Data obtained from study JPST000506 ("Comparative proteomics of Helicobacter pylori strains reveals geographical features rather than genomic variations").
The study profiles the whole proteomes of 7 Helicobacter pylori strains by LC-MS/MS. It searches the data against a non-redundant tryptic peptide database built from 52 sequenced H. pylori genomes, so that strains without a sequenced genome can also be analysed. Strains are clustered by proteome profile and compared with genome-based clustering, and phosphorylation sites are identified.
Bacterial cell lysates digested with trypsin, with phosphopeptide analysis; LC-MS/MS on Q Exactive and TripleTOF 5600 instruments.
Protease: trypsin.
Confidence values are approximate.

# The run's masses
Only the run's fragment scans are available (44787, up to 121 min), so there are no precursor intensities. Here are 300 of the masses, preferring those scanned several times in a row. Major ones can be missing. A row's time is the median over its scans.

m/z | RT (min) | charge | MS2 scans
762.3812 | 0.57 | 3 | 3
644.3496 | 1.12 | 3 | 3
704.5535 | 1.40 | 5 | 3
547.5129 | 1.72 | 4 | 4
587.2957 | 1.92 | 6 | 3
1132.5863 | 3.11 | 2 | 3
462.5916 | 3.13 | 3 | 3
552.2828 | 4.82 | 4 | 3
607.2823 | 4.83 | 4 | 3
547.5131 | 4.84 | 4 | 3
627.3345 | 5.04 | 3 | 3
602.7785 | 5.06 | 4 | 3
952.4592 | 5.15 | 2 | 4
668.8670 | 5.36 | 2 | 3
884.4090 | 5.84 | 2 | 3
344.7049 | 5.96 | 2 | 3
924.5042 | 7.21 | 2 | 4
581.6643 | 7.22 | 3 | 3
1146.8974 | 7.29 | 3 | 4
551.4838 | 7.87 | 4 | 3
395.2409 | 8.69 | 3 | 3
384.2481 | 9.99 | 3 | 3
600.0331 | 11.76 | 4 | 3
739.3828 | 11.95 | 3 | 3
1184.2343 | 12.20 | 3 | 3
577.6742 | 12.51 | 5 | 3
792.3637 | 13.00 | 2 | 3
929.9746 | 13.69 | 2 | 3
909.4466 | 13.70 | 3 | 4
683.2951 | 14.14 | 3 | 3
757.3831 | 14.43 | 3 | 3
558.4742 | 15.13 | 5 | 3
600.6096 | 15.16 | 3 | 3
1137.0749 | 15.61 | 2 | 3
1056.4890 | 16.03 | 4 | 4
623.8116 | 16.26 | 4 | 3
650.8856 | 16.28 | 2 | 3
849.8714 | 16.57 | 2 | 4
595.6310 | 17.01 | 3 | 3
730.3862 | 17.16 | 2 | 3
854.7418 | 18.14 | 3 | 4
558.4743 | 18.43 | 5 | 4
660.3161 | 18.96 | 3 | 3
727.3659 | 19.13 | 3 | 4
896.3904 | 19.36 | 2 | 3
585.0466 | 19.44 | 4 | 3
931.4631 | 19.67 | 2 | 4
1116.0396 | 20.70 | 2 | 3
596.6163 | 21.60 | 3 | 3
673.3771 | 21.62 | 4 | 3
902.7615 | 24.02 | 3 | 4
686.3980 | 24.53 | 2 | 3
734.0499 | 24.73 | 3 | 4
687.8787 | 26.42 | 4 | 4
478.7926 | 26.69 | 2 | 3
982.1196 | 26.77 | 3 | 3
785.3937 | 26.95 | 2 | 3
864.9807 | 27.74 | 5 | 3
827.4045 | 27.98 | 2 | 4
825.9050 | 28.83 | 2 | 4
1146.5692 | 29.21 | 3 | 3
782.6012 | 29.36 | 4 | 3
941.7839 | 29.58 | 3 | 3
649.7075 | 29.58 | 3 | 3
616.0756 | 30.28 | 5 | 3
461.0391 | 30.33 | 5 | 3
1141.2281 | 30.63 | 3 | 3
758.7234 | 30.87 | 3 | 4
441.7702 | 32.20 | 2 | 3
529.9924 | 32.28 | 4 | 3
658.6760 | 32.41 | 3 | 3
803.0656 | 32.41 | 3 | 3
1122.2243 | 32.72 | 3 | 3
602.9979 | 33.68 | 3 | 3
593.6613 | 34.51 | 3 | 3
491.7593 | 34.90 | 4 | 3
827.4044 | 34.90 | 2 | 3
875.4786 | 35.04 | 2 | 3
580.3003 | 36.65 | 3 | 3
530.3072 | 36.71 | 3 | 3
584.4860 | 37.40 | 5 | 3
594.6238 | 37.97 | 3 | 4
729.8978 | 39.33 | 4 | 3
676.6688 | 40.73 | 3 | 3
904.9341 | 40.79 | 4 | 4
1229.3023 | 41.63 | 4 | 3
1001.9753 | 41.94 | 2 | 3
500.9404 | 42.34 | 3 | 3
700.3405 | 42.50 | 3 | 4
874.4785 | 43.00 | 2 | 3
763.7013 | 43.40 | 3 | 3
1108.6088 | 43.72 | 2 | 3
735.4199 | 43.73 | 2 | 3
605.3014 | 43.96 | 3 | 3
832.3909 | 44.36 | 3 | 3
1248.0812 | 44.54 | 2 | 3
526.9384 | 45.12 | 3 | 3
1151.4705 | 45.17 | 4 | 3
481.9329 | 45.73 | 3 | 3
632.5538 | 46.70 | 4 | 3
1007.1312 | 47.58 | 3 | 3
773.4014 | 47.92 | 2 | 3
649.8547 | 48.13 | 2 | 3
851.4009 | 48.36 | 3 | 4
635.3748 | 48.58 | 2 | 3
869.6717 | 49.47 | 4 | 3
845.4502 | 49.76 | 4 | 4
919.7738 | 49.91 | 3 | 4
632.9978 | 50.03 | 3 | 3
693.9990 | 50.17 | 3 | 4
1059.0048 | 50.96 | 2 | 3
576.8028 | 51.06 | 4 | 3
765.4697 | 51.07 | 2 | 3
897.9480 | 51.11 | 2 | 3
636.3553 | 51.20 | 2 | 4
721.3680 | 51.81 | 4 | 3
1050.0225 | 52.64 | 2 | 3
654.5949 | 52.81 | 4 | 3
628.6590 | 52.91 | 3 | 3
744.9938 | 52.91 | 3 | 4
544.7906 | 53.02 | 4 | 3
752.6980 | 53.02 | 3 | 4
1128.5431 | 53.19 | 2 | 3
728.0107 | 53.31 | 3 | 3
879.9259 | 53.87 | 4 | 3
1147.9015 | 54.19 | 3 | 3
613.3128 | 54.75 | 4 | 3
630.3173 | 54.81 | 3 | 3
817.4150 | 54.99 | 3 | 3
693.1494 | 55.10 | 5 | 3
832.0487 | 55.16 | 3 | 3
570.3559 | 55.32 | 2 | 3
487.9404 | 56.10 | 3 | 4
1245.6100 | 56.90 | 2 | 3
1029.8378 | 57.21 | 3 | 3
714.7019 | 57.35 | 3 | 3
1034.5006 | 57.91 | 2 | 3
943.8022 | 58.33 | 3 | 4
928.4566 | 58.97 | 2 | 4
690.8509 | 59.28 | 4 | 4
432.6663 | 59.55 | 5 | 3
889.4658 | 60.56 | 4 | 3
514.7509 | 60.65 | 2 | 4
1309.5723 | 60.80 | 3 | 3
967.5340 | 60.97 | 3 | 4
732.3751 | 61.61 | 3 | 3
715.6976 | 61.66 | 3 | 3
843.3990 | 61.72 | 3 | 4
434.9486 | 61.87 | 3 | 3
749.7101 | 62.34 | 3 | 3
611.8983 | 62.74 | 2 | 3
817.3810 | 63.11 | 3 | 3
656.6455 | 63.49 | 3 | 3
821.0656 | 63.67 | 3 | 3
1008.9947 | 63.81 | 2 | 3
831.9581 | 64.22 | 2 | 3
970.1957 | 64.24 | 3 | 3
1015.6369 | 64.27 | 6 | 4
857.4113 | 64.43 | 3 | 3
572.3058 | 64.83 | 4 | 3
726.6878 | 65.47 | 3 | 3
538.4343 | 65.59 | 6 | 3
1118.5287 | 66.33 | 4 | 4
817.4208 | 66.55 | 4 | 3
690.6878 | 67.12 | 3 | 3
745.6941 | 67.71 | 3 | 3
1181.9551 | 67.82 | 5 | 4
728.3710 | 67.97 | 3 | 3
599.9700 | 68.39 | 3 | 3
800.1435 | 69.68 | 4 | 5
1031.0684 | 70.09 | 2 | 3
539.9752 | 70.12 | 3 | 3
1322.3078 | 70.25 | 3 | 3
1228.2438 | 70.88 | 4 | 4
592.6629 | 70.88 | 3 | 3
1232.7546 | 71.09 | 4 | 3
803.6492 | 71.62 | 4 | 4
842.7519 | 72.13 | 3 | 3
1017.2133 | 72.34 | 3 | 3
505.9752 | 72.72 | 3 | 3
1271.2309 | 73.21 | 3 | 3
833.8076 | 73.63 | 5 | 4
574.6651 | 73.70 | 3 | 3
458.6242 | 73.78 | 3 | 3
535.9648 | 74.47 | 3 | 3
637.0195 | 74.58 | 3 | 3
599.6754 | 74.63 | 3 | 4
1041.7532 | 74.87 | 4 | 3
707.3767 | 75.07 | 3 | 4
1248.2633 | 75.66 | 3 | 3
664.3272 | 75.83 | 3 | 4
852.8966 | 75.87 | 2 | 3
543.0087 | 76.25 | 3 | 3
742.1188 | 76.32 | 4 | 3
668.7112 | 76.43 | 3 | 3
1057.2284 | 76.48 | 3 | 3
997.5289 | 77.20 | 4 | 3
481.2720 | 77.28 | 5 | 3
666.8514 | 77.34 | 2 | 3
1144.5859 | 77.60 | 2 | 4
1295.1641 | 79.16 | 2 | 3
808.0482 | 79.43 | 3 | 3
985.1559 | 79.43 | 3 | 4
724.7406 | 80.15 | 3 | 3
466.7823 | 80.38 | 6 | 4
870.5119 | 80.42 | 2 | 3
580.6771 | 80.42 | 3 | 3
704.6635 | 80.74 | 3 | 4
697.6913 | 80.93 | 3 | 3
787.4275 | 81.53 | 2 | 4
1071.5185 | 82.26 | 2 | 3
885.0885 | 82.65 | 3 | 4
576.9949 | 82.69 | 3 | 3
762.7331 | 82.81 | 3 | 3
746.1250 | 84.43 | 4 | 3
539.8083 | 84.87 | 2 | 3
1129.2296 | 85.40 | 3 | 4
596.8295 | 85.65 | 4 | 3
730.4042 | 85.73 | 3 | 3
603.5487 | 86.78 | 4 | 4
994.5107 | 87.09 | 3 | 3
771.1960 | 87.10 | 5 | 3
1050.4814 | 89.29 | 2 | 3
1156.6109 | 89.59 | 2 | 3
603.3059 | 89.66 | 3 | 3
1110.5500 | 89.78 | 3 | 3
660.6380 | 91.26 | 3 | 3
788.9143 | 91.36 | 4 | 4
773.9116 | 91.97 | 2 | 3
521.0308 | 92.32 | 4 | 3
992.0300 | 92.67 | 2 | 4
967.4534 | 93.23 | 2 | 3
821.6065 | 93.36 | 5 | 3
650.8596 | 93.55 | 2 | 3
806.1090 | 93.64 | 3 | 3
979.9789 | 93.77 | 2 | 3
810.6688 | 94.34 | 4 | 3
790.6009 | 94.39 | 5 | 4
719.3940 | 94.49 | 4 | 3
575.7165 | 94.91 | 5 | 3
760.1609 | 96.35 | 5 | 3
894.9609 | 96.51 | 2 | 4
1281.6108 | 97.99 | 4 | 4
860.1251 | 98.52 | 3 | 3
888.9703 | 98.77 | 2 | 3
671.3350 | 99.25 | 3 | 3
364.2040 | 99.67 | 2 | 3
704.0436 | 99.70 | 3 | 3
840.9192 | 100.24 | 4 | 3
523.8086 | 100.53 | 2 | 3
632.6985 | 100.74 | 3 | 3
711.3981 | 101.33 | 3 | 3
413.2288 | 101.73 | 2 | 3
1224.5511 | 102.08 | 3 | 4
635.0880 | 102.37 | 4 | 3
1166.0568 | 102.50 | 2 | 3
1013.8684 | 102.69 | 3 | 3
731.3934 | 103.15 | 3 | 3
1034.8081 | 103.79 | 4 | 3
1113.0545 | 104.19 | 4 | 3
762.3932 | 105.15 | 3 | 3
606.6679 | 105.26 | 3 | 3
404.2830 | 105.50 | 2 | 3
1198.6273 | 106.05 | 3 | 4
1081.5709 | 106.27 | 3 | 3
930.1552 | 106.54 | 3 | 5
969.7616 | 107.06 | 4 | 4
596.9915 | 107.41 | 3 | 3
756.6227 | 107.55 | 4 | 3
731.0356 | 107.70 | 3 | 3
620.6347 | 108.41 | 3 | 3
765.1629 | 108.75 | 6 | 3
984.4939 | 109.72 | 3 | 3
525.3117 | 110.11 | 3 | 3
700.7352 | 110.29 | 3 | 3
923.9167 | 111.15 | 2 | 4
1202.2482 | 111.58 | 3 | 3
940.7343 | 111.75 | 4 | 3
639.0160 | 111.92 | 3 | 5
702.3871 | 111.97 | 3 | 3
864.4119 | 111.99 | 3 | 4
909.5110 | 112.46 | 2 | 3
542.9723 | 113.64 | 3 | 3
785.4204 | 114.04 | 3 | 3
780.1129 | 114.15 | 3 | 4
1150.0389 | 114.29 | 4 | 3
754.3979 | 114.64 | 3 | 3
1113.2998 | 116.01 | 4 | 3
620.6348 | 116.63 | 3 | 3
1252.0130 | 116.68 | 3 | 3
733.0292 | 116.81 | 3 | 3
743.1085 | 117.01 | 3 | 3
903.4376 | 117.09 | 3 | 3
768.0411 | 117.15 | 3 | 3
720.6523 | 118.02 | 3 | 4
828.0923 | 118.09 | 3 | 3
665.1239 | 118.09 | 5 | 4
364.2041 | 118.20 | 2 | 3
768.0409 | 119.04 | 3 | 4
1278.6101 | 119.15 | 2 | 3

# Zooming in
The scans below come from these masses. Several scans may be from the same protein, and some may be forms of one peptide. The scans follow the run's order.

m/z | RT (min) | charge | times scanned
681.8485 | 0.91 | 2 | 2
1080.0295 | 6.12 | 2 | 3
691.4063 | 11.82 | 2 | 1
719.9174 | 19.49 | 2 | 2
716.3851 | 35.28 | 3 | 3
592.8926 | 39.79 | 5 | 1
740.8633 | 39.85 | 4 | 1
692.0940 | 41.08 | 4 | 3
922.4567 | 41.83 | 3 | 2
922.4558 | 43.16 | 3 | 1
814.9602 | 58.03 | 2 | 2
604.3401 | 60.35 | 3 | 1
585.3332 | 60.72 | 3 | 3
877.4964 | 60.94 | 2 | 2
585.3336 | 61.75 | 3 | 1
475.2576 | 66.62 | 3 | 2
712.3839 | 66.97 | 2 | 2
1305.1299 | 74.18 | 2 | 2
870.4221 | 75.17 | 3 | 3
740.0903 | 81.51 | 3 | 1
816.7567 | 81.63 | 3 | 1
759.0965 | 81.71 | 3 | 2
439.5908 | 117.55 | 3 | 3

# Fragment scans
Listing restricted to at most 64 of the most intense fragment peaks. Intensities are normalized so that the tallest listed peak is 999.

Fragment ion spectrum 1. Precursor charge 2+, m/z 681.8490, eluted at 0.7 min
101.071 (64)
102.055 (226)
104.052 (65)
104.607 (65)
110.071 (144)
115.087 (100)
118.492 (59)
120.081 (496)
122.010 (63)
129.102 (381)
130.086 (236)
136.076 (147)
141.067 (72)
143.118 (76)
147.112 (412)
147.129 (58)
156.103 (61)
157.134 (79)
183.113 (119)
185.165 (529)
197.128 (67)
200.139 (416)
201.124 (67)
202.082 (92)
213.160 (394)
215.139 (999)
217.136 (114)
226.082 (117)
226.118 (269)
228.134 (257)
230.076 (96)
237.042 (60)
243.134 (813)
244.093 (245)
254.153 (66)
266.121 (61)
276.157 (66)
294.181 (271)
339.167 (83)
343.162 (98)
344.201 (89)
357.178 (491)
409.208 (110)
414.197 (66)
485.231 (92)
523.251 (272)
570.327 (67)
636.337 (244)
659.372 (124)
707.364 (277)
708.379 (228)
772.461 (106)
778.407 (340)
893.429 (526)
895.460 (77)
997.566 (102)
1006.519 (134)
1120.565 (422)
Top candidate: IEDLNAALNDFK [very high, 99%]
Fragment annotation: 215.14 is a2, 243.13 is b2, 120.08 is imm F, 1120.57 is y10, 200.14 is internal LN-CO, 147.11 is y1, 129.10 is y1-H2O, 778.41 is y7, 523.25 is y4, 294.18 is y2, 228.13 is internal LN, 636.34 is y5, 130.09 is y1-NH3, 102.06 is imm E, 409.21 is y3, 343.16 is internal DLN, 230.08 is internal ND, 202.08 is internal ND-CO, 414.20 is internal DLNA

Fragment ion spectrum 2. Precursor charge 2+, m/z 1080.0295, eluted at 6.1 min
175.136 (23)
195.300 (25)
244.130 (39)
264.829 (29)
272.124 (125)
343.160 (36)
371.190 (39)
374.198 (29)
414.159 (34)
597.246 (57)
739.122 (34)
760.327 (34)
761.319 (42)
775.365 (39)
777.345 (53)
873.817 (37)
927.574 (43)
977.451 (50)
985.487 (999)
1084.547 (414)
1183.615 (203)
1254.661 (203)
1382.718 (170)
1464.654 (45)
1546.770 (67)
Top candidate: N[Deamidated]GVVENYQAVVPSTWNAGPR [high, 85%]
Fragment annotation: 985.49 is y9, 1084.55 is y10, 1183.62 is y11, 1254.66 is y12, 1382.72 is y13, 272.12 is b3, 597.25 is b6-NH3, 777.35 is b7, 244.13 is a3, 371.19 is b4, 343.16 is internal VEN, 760.33 is b7-NH3

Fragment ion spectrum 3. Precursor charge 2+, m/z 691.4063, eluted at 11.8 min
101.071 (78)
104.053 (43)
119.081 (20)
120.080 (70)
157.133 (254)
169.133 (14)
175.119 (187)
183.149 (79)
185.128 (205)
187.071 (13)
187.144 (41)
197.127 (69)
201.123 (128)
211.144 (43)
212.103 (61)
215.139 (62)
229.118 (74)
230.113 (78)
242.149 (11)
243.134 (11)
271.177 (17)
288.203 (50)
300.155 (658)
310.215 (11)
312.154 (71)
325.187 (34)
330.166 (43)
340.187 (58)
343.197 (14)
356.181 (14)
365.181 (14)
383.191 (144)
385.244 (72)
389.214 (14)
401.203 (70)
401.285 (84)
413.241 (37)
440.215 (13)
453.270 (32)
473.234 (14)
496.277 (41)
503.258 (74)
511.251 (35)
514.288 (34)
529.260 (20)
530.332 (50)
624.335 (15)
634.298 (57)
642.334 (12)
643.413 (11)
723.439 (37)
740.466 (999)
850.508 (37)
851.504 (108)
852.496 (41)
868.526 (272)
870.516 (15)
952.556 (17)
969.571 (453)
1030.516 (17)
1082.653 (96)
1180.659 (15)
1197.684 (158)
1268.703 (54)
Top candidate: IADLTQPLEIIR [very high, 99%]
Fragment annotation: 740.47 is y6, 300.16 is b3, 969.57 is y8, 868.53 is y7, 157.13 is a2, 185.13 is b2, 175.12 is y1, 1197.68 is y10, 201.12 is internal DL-CO, 851.50 is y7-NH3, 1082.65 is y9, 401.29 is y3, 183.15 is internal PL-CO, 101.07 is imm Q, 230.11 is internal TQ, 229.12 is internal DL, 385.24 is a4, 312.15 is internal DLT-H2O, 401.20 is internal ADLT, 197.13 is internal LT-H2O, 215.14 is internal LT, 212.10 is internal TQ-H2O, 340.19 is internal PLE, 530.33 is y4, 288.20 is y2, 211.14 is internal PL, 330.17 is internal DLT, 852.50 is y7-NH3 13C, 496.28 is b5-H2O, 187.14 is internal LT-CO, 413.24 is b4, 850.51 is y7-H2O, 723.44 is y6-NH3, 514.29 is b5, 325.19 is internal LTQ-H2O, 453.27 is internal PLEI, 952.56 is y8-NH3, 271.18 is y2-NH3, 624.34 is b6-H2O, 1180.66 is y10-NH3, 343.20 is internal LTQ, 187.07 is internal AD, 643.41 is y5, 243.13 is internal LE

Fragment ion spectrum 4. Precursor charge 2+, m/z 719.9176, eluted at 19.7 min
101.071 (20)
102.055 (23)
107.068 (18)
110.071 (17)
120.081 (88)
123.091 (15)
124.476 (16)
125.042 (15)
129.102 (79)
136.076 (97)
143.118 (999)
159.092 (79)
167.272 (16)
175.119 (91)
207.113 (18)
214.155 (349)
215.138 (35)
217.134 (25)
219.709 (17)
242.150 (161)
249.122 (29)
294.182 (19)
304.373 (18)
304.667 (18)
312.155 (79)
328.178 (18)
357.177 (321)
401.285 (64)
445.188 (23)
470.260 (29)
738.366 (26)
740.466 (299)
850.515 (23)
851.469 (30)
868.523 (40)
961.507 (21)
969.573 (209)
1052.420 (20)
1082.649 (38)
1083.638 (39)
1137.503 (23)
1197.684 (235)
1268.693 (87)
Relative to scan 3, the neutral mass is about 57.02 Da heavier. Shared peaks include scan 3's y1, y3, y6, y7, y8, y9 and y10. Shifted by that mass: that scan's b2 to 242.15, b3 to 357.18, b4 to 470.26.
Top candidate: [Carbamidomethyl]-IADLTQPLEIIR [moderate, 70%]
Fragment annotation: 143.12 is a1, 214.16 is a2, 357.18 is b3, 740.47 is y6, 1197.68 is y10, 969.57 is y8, 242.15 is b2, 175.12 is y1, 401.29 is y3, 868.52 is y7, 1083.64 is y9 13C, 1082.65 is y9, 215.14 is internal LT, 470.26 is b4, 850.52 is y7-H2O, 102.06 is imm E, 101.07 is imm Q

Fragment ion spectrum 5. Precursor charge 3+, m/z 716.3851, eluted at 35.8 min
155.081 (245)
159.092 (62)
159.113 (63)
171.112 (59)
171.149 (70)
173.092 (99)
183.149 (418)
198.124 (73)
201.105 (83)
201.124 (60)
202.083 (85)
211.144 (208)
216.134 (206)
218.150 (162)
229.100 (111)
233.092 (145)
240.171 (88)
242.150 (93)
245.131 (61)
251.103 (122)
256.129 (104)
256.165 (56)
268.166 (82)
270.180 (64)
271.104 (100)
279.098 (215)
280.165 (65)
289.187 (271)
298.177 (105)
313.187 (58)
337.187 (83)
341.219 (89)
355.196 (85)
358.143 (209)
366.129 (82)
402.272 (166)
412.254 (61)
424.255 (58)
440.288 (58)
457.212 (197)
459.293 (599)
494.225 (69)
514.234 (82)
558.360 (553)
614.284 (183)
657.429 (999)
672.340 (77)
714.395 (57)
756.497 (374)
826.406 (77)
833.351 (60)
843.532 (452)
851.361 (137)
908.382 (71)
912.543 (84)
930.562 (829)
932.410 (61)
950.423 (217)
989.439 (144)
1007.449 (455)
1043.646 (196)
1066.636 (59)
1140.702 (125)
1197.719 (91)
Top candidate: YDSKPMEVGPLSSVVVGLAAK [very high, 99%]
Fragment annotation: 657.43 is y7, 930.56 is y10, 459.29 is y5, 558.36 is y6, 1007.45 is b9, 843.53 is y9, 183.15 is internal PL-CO, 756.50 is y8, 289.19 is y3, 155.08 is internal GP, 950.42 is b8, 279.10 is b2, 358.14 is internal PME, 211.14 is internal PL, 216.13 is internal SK, 457.21 is internal PMEV, 1043.65 is y11, 402.27 is y4, 218.15 is y2, 989.44 is b9-H2O, 851.36 is b7, 1140.70 is y12, 251.10 is a2, 229.10 is internal PM, 298.18 is internal PLS, 242.15 is internal GLA, 1197.72 is y13, 341.22 is internal VGLA, 355.20 is internal GPLS, 912.54 is y10-H2O, 201.11 is internal PM-CO, 514.23 is internal PMEVG, 268.17 is internal GPL, 366.13 is b3, 198.12 is internal SK-H2O, 494.23 is b4, 280.17 is internal PLS-H2O, 270.18 is internal VGL, 932.41 is b8-H2O, 201.12 is y2-NH3, 833.35 is b7-H2O, 171.11 is internal GL, 313.19 is internal SKP, 256.17 is internal VVG

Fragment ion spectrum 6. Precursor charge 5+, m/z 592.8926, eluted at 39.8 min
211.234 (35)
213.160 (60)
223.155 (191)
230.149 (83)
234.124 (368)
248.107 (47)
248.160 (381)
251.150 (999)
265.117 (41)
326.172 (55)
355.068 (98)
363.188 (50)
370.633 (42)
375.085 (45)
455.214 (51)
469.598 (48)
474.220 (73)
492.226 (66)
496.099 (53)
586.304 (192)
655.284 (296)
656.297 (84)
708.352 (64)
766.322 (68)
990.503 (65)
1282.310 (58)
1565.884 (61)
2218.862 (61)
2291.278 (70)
Top candidate: LHPIDESLIKEEVTHSWYQYEDTK [low, 60%]
Fragment annotation: 251.15 is b2, 248.16 is y2, 655.28 is y5, 223.16 is a2, 656.30 is y5 13C, 230.15 is y2-H2O, 474.22 is y4-H2O, 766.32 is y6-NH3, 492.23 is y4, 326.17 is internal PID, 455.21 is internal PIDE, 363.19 is y3

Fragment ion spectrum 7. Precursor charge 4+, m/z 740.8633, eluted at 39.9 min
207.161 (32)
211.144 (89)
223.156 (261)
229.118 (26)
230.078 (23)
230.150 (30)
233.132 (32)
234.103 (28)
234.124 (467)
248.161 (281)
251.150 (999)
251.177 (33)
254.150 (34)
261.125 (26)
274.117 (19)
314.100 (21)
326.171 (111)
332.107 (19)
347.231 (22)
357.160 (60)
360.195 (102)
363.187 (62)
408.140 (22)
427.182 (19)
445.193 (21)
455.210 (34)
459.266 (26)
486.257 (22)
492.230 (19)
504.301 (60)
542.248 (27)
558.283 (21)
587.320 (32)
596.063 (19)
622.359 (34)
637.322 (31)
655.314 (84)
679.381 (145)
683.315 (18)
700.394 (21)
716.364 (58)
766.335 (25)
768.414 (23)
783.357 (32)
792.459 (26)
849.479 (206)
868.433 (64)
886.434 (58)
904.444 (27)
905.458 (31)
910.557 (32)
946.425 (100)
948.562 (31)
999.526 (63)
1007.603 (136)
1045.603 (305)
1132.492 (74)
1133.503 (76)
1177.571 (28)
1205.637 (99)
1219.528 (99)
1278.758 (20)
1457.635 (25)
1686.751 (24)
Top candidate: LHPIDESLIKEEVTHSWYQYEDTK [high, 90%]
Fragment annotation: 251.15 is b2, 248.16 is y2, 223.16 is a2, 326.17 is internal PID, 1219.53 is y9, 211.14 is internal PI, 1133.50 is y8 13C, 1132.49 is y8, 363.19 is y3, 455.21 is internal PIDE, 783.36 is y6, 230.15 is y2-H2O, 542.25 is internal PIDES, 229.12 is internal ID, 1457.64 is y11, 408.14 is internal YED, 486.26 is internal KEEV, 445.19 is internal IDES, 314.10 is internal DES-H2O, 274.12 is internal SW, 332.11 is internal DES, 492.23 is y4
Probably mixed in: M[Oxidation]LVVGAESTIC[Carbamidomethyl]PVGIGGFASIK, charge 3, m/z 741.39; its peaks: 261.13 is b2, 347.23 is y3, 360.20 is b3, 459.27 is b4, 587.32 is b6, 622.36 is y6, 679.38 is y7, 716.36 is b7, 792.46 is y8, 849.48 is y9, 904.44 is b9, 948.56 is y10, 1045.60 is y11, 1177.57 is b11, 1205.64 is y12

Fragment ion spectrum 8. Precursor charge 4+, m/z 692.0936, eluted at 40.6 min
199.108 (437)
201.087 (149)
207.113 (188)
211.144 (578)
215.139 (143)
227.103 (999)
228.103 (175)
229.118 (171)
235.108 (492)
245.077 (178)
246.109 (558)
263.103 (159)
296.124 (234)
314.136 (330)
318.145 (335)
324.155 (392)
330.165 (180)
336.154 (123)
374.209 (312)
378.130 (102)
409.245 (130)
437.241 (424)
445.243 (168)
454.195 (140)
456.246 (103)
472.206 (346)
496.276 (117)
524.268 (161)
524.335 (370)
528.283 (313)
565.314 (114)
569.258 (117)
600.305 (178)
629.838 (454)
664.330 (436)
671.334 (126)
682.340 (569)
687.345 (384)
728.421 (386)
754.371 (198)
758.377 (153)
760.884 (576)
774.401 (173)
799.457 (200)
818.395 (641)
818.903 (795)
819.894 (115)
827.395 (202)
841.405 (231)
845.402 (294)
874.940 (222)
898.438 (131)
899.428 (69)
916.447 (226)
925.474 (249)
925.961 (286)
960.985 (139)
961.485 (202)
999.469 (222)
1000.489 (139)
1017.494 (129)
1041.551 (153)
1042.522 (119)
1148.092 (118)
Top candidate: SASPEPIYATIDFDEANQAGFPLRR [very high, 99%]
Fragment annotation: 227.10 is internal PE, 818.90 is y14 2+ 13C, 818.40 is y14 2+, 211.14 is internal PI, 760.88 is y13 2+, 682.34 is b7, 246.11 is b3, 235.11 is internal YA, 629.84 is y11 2+, 199.11 is internal PE-CO, 664.33 is b7-H2O, 437.24 is internal PEPI, 324.16 is internal PEP, 728.42 is y6-NH3, 687.35 is y12 2+, 524.34 is y4-NH3, 472.21 is b5, 318.15 is internal YAT-H2O, 314.14 is internal SPE, 374.21 is internal PIY, 845.40 is b8, 925.96 is y16 2+ 13C, 925.47 is y16 2+, 296.12 is internal SPE-H2O, 916.45 is b9, 999.47 is b10-H2O, 874.94 is y15 2+, 827.40 is b8-H2O, 961.49 is y17 2+ 13C, 799.46 is y7-NH3, 207.11 is internal YA-CO, 330.17 is internal TID, 245.08 is internal DE, 600.31 is internal PEPIY, 228.10 is internal PE 13C, 229.12 is internal ID, 445.24 is internal PIYA, 263.10 is internal DF, 1041.55 is y9-NH3, 201.09 is internal EA, 215.14 is internal TI, 454.20 is b5-H2O, 960.99 is y17 2+, 1000.49 is b10-H2O 13C, 898.44 is b9-H2O, 1017.49 is b10, 671.33 is internal PEPIYA, 336.15 is internal YAT, 1042.52 is y18 2+, 569.26 is b6, 565.31 is y10 2+, 378.13 is internal DFD, 899.43 is b9-H2O 13C

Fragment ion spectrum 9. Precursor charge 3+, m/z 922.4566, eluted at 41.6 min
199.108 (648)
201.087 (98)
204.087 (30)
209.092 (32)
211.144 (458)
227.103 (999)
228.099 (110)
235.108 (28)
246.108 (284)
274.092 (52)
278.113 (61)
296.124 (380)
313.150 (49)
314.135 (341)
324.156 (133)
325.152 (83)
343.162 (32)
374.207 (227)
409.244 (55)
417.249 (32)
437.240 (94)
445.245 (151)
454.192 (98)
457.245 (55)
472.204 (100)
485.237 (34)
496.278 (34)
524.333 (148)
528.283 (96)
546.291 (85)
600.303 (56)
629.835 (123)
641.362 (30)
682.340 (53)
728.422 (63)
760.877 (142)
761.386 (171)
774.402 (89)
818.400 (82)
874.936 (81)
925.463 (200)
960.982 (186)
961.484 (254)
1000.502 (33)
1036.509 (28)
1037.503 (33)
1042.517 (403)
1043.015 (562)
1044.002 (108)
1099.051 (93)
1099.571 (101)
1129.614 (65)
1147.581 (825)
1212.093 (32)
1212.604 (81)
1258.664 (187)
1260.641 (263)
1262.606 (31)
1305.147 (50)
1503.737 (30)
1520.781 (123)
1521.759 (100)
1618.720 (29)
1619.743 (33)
The same neutral mass as scan 8, at another charge. Recurring here: scan 8's b7, y11 2+, y13 2+, y14 2+, y15 2+, y16 2+, y17 2+ and y18 2+.
Top candidate: SASPEPIYATIDFDEANQAGFPLRR [very high, 99%]
Fragment annotation: 1147.58 is y20 2+, 1043.02 is y18 2+ 13C, 1042.52 is y18 2+, 296.12 is internal SPE-H2O, 314.14 is internal SPE, 246.11 is b3, 1260.64 is y22 2+, 961.48 is y17 2+ 13C, 374.21 is internal PIY, 925.46 is y16 2+, 1258.66 is y11, 960.98 is y17 2+, 761.39 is y13 2+ 13C, 445.25 is internal PIYA, 524.33 is y4-NH3, 760.88 is y13 2+, 324.16 is internal PEP, 629.84 is y11 2+, 1520.78 is y13, 228.10 is b3-H2O, 1099.57 is y19 2+ 13C, 472.20 is b5, 454.19 is b5-H2O, 437.24 is internal PEPI, 1099.05 is y19 2+, 546.29 is internal PIYAT, 325.15 is b4-H2O, 818.40 is y14 2+, 874.94 is y15 2+, 1212.60 is y21 2+ 13C, 1129.61 is y10, 728.42 is y6-NH3, 600.30 is internal PEPIY, 682.34 is b7, 1619.74 is b15-H2O 13C, 1212.09 is y21 2+, 343.16 is b4, 1503.74 is y13-NH3, 1618.72 is b15-H2O

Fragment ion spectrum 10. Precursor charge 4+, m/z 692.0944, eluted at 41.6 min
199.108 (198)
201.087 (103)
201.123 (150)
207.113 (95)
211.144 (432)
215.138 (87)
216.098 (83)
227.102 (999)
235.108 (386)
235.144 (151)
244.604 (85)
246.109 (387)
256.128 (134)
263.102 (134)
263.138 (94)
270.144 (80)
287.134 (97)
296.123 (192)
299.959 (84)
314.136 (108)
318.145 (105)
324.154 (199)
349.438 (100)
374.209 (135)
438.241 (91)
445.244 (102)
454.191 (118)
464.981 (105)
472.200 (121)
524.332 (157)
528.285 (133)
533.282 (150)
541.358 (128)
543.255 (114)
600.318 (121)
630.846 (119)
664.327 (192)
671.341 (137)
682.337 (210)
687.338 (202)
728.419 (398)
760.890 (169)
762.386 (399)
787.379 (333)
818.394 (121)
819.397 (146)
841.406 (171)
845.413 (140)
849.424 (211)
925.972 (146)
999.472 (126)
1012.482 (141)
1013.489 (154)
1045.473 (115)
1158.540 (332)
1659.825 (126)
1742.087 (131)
The same neutral mass as scan 9, in a different charge state and at about the same time. The peaks in common include scan 9's b3, b5, b7, y13 2+ and y14 2+.
Top candidate: SASPEPIYATIDFDEANQAGFPLRR [high, 90%]
Fragment annotation: 728.42 is y6-NH3, 246.11 is b3, 682.34 is b7, 687.34 is y12 2+, 324.15 is internal PEP, 664.33 is b7-H2O, 296.12 is internal SPE-H2O, 760.89 is y13 2+, 524.33 is y4-NH3, 845.41 is b8, 671.34 is internal PEPIYA, 374.21 is internal PIY, 256.13 is internal ASP, 541.36 is y4, 999.47 is b10-H2O, 818.39 is y14 2+, 472.20 is b5, 454.19 is b5-H2O, 314.14 is internal SPE, 445.24 is internal PIYA

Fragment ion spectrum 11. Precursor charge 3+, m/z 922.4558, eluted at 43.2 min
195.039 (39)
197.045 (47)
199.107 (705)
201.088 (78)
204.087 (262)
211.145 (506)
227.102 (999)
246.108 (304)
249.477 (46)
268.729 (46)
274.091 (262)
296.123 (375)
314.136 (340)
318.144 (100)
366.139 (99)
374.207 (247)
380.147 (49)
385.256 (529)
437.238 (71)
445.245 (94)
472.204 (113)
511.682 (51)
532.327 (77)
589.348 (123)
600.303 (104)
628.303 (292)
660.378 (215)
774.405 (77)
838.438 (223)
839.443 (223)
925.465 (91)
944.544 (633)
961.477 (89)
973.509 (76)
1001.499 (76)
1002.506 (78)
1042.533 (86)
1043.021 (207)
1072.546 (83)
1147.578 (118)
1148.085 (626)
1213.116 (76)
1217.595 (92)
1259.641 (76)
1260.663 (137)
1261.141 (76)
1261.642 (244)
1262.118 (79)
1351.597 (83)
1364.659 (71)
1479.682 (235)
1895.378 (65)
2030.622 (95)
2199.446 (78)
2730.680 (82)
Top candidate: RSASPEPIYATIDFDEANQAGFPLR [very high, 99%]
Fragment annotation: 385.26 is y3, 296.12 is internal SPE-H2O, 314.14 is internal SPE, 246.11 is internal SAS, 628.30 is b6, 374.21 is internal PIY, 1261.64 is y23 2+, 1479.68 is y13, 838.44 is b8, 839.44 is b8 13C, 660.38 is y6, 589.35 is y5, 600.30 is y11-H2O 2+, 445.25 is internal PIYA, 1217.60 is y11, 1072.55 is b10, 1002.51 is b9 13C, 532.33 is y4, 973.51 is y9, 1001.50 is b9, 1364.66 is y12, 437.24 is internal PEPI

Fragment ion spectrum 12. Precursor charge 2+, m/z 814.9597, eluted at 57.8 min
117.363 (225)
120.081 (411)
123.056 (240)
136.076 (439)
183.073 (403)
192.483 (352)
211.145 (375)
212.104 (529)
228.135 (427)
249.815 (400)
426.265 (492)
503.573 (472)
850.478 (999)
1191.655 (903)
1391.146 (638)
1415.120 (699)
Top candidate: LPNLNNLAITNYIR [very low, 30%]; LPNLNNLAITNYLR [very low, 30%]
Fragment annotation, assuming the first: 850.48 is b8, 1191.66 is y10, 136.08 is imm Y, 211.15 is b2

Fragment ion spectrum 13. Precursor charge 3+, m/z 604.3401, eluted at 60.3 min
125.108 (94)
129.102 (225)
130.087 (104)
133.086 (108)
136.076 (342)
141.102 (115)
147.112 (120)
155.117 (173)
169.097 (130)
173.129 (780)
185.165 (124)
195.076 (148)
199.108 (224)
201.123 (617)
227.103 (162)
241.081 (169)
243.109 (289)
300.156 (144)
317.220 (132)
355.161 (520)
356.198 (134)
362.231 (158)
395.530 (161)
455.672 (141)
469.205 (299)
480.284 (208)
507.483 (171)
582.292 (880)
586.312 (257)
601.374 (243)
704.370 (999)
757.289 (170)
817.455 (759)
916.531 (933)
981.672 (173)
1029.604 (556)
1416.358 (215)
Top candidate: unknown

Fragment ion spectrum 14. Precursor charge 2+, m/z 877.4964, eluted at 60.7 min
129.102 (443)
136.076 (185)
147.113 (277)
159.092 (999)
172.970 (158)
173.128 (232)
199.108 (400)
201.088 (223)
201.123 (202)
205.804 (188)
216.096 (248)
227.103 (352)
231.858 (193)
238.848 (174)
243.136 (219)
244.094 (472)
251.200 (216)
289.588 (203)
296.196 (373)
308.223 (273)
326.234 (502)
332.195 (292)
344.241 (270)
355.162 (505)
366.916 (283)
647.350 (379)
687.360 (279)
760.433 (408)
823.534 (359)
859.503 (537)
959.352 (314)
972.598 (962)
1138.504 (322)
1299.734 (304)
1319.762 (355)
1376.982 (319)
Top candidate: LSPEQNLIVLSHYLK [high, 90%]
Fragment annotation: 859.50 is y7, 355.16 is internal PEQ, 129.10 is y1-H2O, 760.43 is y6, 647.35 is y5, 147.11 is y1, 173.13 is a2, 201.12 is b2, 136.08 is imm Y

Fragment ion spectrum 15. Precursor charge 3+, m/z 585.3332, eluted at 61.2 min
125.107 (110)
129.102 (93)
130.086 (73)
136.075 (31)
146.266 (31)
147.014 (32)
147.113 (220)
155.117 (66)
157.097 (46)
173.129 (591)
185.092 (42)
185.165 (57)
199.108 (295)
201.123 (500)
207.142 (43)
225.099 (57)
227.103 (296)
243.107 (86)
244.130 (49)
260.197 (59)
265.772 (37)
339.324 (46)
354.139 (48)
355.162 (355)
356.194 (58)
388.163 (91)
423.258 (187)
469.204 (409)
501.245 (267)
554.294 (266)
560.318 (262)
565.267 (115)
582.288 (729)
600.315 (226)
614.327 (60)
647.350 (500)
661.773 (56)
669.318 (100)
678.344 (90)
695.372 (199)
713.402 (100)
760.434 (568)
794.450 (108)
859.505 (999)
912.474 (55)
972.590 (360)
The same neutral mass as scan 14, in a different charge state. Shared peaks include that scan's b2, y1, y5, y6 and y7.
Top candidate: LSPEQNLIVLSHYLK [very high, 99%]
Fragment annotation: 859.51 is y7, 582.29 is internal PEQNL, 173.13 is a2, 760.43 is y6, 201.12 is b2, 647.35 is y5, 469.20 is internal PEQN, 972.59 is y8, 355.16 is internal PEQ, 227.10 is internal PE, 199.11 is internal PE-CO, 501.25 is internal LSHY, 560.32 is y4, 147.11 is y1, 695.37 is internal PEQNLI, 423.26 is y3, 669.32 is b6, 129.10 is y1-H2O, 388.16 is internal SHY, 243.11 is internal QN, 130.09 is y1-NH3, 260.20 is y2, 356.19 is internal QNL, 225.10 is internal SH, 157.10 is internal SP-CO, 185.09 is internal SP, 136.08 is imm Y

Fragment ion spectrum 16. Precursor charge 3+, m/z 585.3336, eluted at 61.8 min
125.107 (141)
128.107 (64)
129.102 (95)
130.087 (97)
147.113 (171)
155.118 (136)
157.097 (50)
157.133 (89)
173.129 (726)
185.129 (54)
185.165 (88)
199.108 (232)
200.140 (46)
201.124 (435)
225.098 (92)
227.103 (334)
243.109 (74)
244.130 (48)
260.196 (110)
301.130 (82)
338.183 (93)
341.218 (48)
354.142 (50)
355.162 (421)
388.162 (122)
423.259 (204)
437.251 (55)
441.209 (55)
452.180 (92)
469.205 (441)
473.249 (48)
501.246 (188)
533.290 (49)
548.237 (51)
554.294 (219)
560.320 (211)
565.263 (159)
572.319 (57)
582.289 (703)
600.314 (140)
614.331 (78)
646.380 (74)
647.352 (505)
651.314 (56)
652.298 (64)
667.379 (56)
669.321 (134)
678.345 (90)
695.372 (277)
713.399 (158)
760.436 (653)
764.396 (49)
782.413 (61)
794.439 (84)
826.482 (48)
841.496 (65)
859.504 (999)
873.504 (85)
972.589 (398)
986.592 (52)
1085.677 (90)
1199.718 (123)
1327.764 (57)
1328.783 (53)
The same neutral mass as scan 14, at another charge. Recurring here: that scan's b2, y1, y5, y6 and y7.
Top candidate: LSPEQNLIVLSHYLK [very high, 99%]
Fragment annotation: 859.50 is y7, 173.13 is a2, 582.29 is internal PEQNL, 760.44 is y6, 647.35 is y5, 469.21 is internal PEQN, 201.12 is b2, 355.16 is internal PEQ, 972.59 is y8, 227.10 is internal PE, 695.37 is internal PEQNLI, 199.11 is internal PE-CO, 560.32 is y4, 423.26 is y3, 501.25 is internal LSHY, 147.11 is y1, 669.32 is b6, 1199.72 is y10, 388.16 is internal SHY, 260.20 is y2, 130.09 is y1-NH3, 129.10 is y1-H2O, 338.18 is internal LSH, 225.10 is internal SH, 1085.68 is y9, 301.13 is internal HY, 243.11 is internal QN, 841.50 is y7-H2O, 652.30 is b6-NH3, 782.41 is b7, 1327.76 is y11, 651.31 is b6-H2O, 437.25 is internal VLSH, 1328.78 is y11 13C, 764.40 is b7-H2O, 341.22 is internal NLI

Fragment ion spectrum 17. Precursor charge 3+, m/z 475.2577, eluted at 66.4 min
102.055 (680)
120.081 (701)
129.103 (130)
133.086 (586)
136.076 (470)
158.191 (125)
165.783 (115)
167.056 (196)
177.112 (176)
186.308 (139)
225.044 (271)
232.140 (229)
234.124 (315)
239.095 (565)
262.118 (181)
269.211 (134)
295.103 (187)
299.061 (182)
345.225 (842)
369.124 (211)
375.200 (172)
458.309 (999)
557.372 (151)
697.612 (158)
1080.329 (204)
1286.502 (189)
Top candidate: NFIAYEEVLLGR [very high, 99%]
Fragment annotation: 458.31 is y4, 345.23 is y3, 120.08 is imm F, 102.06 is imm E, 136.08 is imm Y, 234.12 is a2, 232.14 is y2, 262.12 is b2, 375.20 is b3, 557.37 is y5

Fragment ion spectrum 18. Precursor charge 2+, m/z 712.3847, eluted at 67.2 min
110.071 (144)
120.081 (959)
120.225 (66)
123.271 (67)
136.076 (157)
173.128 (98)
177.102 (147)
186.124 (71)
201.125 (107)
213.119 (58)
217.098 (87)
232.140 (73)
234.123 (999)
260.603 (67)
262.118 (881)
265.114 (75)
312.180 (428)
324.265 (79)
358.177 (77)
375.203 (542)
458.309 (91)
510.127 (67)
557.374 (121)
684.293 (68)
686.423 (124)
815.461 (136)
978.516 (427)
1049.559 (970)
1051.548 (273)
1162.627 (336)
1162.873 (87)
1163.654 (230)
The same neutral mass as scan 17, at another charge. The peaks in common include scan 17's b2, b3, y2, y4 and y5.
Top candidate: NFIAYEEVLLGR [very high, 99%]
Fragment annotation: 234.12 is a2, 1049.56 is y9, 120.08 is imm F, 262.12 is b2, 375.20 is b3, 978.52 is y8, 136.08 is imm Y, 815.46 is y7, 686.42 is y6, 557.37 is y5, 458.31 is y4, 358.18 is b3-NH3, 232.14 is y2

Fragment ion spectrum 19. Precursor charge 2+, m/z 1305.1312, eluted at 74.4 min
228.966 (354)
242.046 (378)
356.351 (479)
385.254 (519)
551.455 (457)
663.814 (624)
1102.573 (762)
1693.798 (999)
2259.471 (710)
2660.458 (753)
Top candidate: SASPEPIYATIDFDEANQAGFPLR [low, 60%]
Fragment annotation: 1693.80 is y15, 1102.57 is y10, 385.25 is y3

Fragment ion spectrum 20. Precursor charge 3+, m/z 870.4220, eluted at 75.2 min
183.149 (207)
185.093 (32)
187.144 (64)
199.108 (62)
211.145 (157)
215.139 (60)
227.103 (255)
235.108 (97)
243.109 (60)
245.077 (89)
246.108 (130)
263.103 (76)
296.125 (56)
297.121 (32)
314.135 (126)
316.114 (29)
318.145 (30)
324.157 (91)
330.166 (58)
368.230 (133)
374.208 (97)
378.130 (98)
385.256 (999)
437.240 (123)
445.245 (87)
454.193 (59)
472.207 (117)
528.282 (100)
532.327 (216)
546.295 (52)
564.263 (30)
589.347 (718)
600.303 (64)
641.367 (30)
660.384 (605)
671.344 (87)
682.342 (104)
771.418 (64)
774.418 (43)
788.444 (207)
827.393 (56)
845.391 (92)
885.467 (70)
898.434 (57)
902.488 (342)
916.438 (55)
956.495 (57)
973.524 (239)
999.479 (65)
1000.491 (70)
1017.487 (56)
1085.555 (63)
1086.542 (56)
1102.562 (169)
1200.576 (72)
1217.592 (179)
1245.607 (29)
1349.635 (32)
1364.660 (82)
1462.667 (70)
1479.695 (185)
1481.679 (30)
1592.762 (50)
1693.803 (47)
Against scan 8, the neutral mass is about 156.10 Da lighter. Recurring here: scan 8's b3, b5, b7, b8, b9 and b10.
Top candidate: SASPEPIYATIDFDEANQAGFPLR [very high, 99%]
Fragment annotation: 385.26 is y3, 589.35 is y5, 660.38 is y6, 902.49 is y8, 227.10 is internal PE, 973.52 is y9, 532.33 is y4, 788.44 is y7, 183.15 is internal PI-CO, 1479.70 is y13, 1217.59 is y11, 1102.56 is y10, 211.15 is internal PI, 368.23 is y3-NH3, 246.11 is b3, 314.14 is internal SPE, 437.24 is internal PEPI, 472.21 is b5, 682.34 is b7, 378.13 is internal DFD, 374.21 is internal PIY, 235.11 is internal YA, 845.39 is b8, 324.16 is internal PEP, 245.08 is internal DE, 671.34 is internal PEPIYA, 445.25 is internal PIYA, 1364.66 is y12, 263.10 is internal DF, 1200.58 is y11-NH3, 885.47 is y8-NH3, 1000.49 is b10-H2O 13C, 1462.67 is y13-NH3, 999.48 is b10-H2O, 771.42 is y7-NH3, 600.30 is y11-H2O 2+, 187.14 is internal TI-CO, 1085.56 is y10-NH3, 199.11 is internal PE-CO, 215.14 is internal TI, 243.11 is internal NQ, 454.19 is b5-H2O, 330.17 is internal TID, 898.43 is b9-H2O, 956.50 is y9-NH3, 1086.54 is y10-NH3 13C, 296.13 is internal SPE-H2O, 827.39 is b8-H2O, 1017.49 is b10, 916.44 is b9, 546.30 is internal PIYAT, 1592.76 is y14, 1693.80 is y15, 185.09 is internal SP, 1245.61 is b12, 316.11 is internal DEA

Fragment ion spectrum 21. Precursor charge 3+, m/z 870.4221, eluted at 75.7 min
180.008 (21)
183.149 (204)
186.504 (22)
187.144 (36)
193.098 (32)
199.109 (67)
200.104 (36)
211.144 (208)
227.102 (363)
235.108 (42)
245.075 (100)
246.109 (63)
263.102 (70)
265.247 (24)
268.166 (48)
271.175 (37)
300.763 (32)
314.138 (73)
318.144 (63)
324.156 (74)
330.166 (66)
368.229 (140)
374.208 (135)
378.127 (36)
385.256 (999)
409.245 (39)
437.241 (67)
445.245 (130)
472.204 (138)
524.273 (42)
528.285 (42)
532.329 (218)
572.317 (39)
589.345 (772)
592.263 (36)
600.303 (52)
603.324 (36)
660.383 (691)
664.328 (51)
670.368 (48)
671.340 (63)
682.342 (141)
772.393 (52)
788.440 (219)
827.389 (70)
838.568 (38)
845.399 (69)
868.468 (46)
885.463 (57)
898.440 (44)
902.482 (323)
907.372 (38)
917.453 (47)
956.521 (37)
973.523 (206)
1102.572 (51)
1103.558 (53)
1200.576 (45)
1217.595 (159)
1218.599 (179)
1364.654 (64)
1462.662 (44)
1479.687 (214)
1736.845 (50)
Same precursor as scan 20. The peaks in common include that scan's y6, y7, y8, y9, y10, y11, y12 and y13.
Top candidate: SASPEPIYATIDFDEANQAGFPLR [very high, 99%]
Fragment annotation: 385.26 is y3, 589.35 is y5, 660.38 is y6, 227.10 is internal PE, 902.48 is y8, 788.44 is y7, 532.33 is y4, 1479.69 is y13, 211.14 is internal PI, 973.52 is y9, 183.15 is internal PI-CO, 1218.60 is y11 13C, 1217.60 is y11, 682.34 is b7, 368.23 is y3-NH3, 472.20 is b5, 374.21 is internal PIY, 445.25 is internal PIYA, 245.08 is internal DE, 324.16 is internal PEP, 314.14 is internal SPE, 263.10 is internal DF, 827.39 is b8-H2O, 845.40 is b8, 437.24 is internal PEPI, 199.11 is internal PE-CO, 330.17 is internal TID, 1364.65 is y12, 671.34 is internal PEPIYA, 246.11 is b3, 885.46 is y8-NH3, 1103.56 is y10 13C, 600.30 is internal PEPIY, 1102.57 is y10, 664.33 is b7-H2O, 1200.58 is y11-NH3, 898.44 is b9-H2O, 1462.66 is y13-NH3, 235.11 is internal YA, 572.32 is y5-NH3, 271.18 is y2-NH3, 378.13 is internal DFD, 200.10 is internal QA

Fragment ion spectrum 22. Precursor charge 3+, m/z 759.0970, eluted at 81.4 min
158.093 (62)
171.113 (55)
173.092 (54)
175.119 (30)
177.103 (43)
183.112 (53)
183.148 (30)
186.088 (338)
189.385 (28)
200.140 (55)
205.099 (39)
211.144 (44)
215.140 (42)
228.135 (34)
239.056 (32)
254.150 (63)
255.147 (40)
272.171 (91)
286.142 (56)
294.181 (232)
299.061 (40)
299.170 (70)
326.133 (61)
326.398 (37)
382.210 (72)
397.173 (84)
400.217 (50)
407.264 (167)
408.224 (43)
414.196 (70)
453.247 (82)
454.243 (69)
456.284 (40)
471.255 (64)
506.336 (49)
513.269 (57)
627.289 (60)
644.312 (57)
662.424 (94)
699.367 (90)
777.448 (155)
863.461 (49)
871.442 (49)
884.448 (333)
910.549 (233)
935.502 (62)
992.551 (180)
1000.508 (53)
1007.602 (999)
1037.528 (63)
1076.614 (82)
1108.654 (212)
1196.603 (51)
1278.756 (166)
Top candidate: [Carbamidomethyl]-AGITAVENALGITPPLNAQLVR [moderate, 70%]
Fragment annotation: 1007.60 is y9, 186.09 is b2, 884.45 is b9, 910.55 is y8, 1108.65 is y10, 1278.76 is y12, 699.37 is b7, 453.25 is b5-H2O, 382.21 is b4-H2O, 299.17 is b3, 414.20 is internal AVEN, 471.26 is b5, 1037.53 is b11-NH3, 158.09 is a2, 200.14 is internal LN-CO, 171.11 is internal GI, 173.09 is internal TA, 400.22 is b4, 211.14 is internal PL, 215.14 is internal IT, 228.14 is internal LN, 175.12 is y1, 183.15 is internal PL-CO

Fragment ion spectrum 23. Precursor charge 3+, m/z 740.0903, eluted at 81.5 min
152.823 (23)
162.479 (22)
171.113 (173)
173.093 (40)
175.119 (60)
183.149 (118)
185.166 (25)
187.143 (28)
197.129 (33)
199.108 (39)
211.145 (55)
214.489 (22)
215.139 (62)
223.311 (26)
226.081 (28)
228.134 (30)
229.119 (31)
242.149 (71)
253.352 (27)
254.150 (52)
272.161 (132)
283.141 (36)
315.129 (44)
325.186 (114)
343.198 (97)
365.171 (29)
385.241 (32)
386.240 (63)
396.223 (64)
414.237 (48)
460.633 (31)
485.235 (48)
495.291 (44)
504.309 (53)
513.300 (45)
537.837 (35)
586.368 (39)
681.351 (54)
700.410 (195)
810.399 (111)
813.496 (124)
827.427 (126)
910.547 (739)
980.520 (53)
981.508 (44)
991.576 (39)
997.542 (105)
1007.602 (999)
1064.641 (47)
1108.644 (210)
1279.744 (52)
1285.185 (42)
Top candidate: AGITAVENALGITPPLNAQLVR [very high, 99%]
Fragment annotation: 1007.60 is y9, 910.55 is y8, 1108.64 is y10, 700.41 is y6, 171.11 is internal GI, 272.16 is internal GIT, 827.43 is b9, 813.50 is y7, 183.15 is internal PL-CO, 325.19 is b4-H2O, 810.40 is b9-NH3, 997.54 is b11, 343.20 is b4, 242.15 is b3, 396.22 is b5-H2O, 386.24 is a5, 215.14 is internal IT, 175.12 is y1, 211.15 is internal PL, 504.31 is y9 2+, 254.15 is internal GIT-H2O, 414.24 is b5, 513.30 is b6, 495.29 is b6-H2O, 315.13 is internal ENA, 173.09 is internal TA, 199.11 is internal TP, 586.37 is y5, 197.13 is internal IT-H2O, 385.24 is internal ITAV, 229.12 is internal VE, 228.13 is internal LN, 187.14 is internal IT-CO

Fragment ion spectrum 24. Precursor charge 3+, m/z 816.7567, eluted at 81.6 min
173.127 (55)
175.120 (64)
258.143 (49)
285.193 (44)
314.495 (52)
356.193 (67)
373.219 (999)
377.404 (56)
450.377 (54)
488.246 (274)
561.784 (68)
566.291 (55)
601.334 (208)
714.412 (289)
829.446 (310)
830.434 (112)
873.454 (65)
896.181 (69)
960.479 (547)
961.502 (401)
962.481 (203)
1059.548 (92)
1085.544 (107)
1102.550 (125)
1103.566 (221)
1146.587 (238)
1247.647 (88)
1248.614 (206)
Top candidate: QPHPQSLTVGGVTSVMDILDPTR [very high, 99%]
Fragment annotation: 373.22 is y3, 960.48 is y8, 829.45 is y7, 714.41 is y6, 488.25 is y4, 1146.59 is y10, 1103.57 is y21-NH3 2+, 601.33 is y5, 1102.55 is b11, 1085.54 is b11-NH3, 1059.55 is y9, 1247.65 is y11, 356.19 is y3-NH3, 175.12 is y1, 258.14 is internal TVG

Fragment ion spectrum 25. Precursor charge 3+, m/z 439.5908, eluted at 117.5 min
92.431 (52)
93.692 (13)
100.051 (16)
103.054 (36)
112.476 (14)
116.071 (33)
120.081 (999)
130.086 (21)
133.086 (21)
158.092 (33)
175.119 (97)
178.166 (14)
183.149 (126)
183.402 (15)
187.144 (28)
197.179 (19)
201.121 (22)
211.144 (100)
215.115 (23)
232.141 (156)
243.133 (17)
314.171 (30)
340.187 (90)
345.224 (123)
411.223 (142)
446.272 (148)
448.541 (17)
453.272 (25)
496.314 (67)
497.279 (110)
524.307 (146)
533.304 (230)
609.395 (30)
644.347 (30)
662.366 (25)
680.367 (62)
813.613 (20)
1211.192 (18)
Top candidate: LPLEALFSTLGR [very high, 99%]
Fragment annotation: 120.08 is imm F, 533.30 is y5, 232.14 is y2, 446.27 is y4, 524.31 is b5, 411.22 is internal PLEA, 183.15 is a2, 345.22 is y3, 211.14 is b2, 175.12 is y1, 340.19 is internal PLE, 496.31 is a5, 680.37 is y6, 158.09 is y1-NH3, 314.17 is internal LEA, 453.27 is b4, 662.37 is y6-H2O, 215.12 is y2-NH3, 243.13 is internal LE

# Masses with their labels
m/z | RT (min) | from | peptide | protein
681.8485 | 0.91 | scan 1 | IEDLNAALNDFK | cagA (or a close relative)
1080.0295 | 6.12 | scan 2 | N[Deamidated]GVVENYQAVVPSTWNAGPR | Nickel-dependent hydrogenase large subunit (A0A7K1P1Y1)
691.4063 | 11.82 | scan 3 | IADLTQPLEIIR | Nickel-dependent hydrogenase large subunit (A0A7K1P1Y1)
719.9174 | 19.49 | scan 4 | [Carbamidomethyl]-IADLTQPLEIIR (uncertain) | Nickel-dependent hydrogenase large subunit (A0A7K1P1Y1), if the peptide is right
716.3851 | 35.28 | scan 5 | YDSKPMEVGPLSSVVVGLAAK | Nickel-dependent hydrogenase large subunit (A0A7K1P1Y1)
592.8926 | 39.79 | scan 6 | LHPIDESLIKEEVTHSWYQYEDTK (uncertain) | Nickel-dependent hydrogenase large subunit (A0A7K1P1Y1), if the peptide is right
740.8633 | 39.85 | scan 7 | LHPIDESLIKEEVTHSWYQYEDTK | Nickel-dependent hydrogenase large subunit (A0A7K1P1Y1)
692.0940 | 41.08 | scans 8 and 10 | SASPEPIYATIDFDEANQAGFPLRR | cagA
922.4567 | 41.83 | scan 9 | SASPEPIYATIDFDEANQAGFPLRR | cagA
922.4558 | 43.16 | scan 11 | RSASPEPIYATIDFDEANQAGFPLR | cagA
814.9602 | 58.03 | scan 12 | LPNLNNLAITNYIR (only a guess) | cagA, if the peptide is right
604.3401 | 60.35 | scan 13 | not assigned | -
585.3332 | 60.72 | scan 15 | LSPEQNLIVLSHYLK | Nickel-dependent hydrogenase large subunit (A0A7K1P1Y1)
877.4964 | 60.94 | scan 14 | LSPEQNLIVLSHYLK | Nickel-dependent hydrogenase large subunit (A0A7K1P1Y1)
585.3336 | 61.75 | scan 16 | LSPEQNLIVLSHYLK | Nickel-dependent hydrogenase large subunit (A0A7K1P1Y1)
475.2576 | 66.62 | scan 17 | NFIAYEEVLLGR | Nickel-dependent hydrogenase large subunit (A0A7K1P1Y1)
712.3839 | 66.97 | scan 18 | NFIAYEEVLLGR | Nickel-dependent hydrogenase large subunit (A0A7K1P1Y1)
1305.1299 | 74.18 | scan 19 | SASPEPIYATIDFDEANQAGFPLR (uncertain) | cagA, if the peptide is right
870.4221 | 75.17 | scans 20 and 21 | SASPEPIYATIDFDEANQAGFPLR | cagA
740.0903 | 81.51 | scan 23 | AGITAVENALGITPPLNAQLVR | Nickel-dependent hydrogenase large subunit (A0A7K1P1Y1)
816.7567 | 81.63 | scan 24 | QPHPQSLTVGGVTSVMDILDPTR | Nickel-dependent hydrogenase large subunit (A0A7K1P1Y1)
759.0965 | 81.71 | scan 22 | [Carbamidomethyl]-AGITAVENALGITPPLNAQLVR (uncertain) | Nickel-dependent hydrogenase large subunit (A0A7K1P1Y1), if the peptide is right
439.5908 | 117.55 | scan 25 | LPLEALFSTLGR | Nickel-dependent hydrogenase large subunit (A0A7K1P1Y1)

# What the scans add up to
- Scans 1, 8, 9, 10, 11, 20 and 21: 4 peptides of Cag pathogenicity island protein (cagA, Q9RF16). These scans cover residues 740-751 and 948-973 of its 1173 residues. 1 of the peptides could also come from a close relative. Scans 12 and 19 may belong here too.
- Scans 2, 3, 5, 7, 14, 15, 16, 17, 18, 23, 24 and 25: 9 peptides of Nickel-dependent hydrogenase large subunit (F7218_07490, A0A7K1P1Y1). These scans cover residues 72-93, 181-195, 214-236, 280-291, 309-332, 382-402, 419-430, 495-514 and 532-543 of its 578 residues. Scans 4, 6 and 22 may belong here too.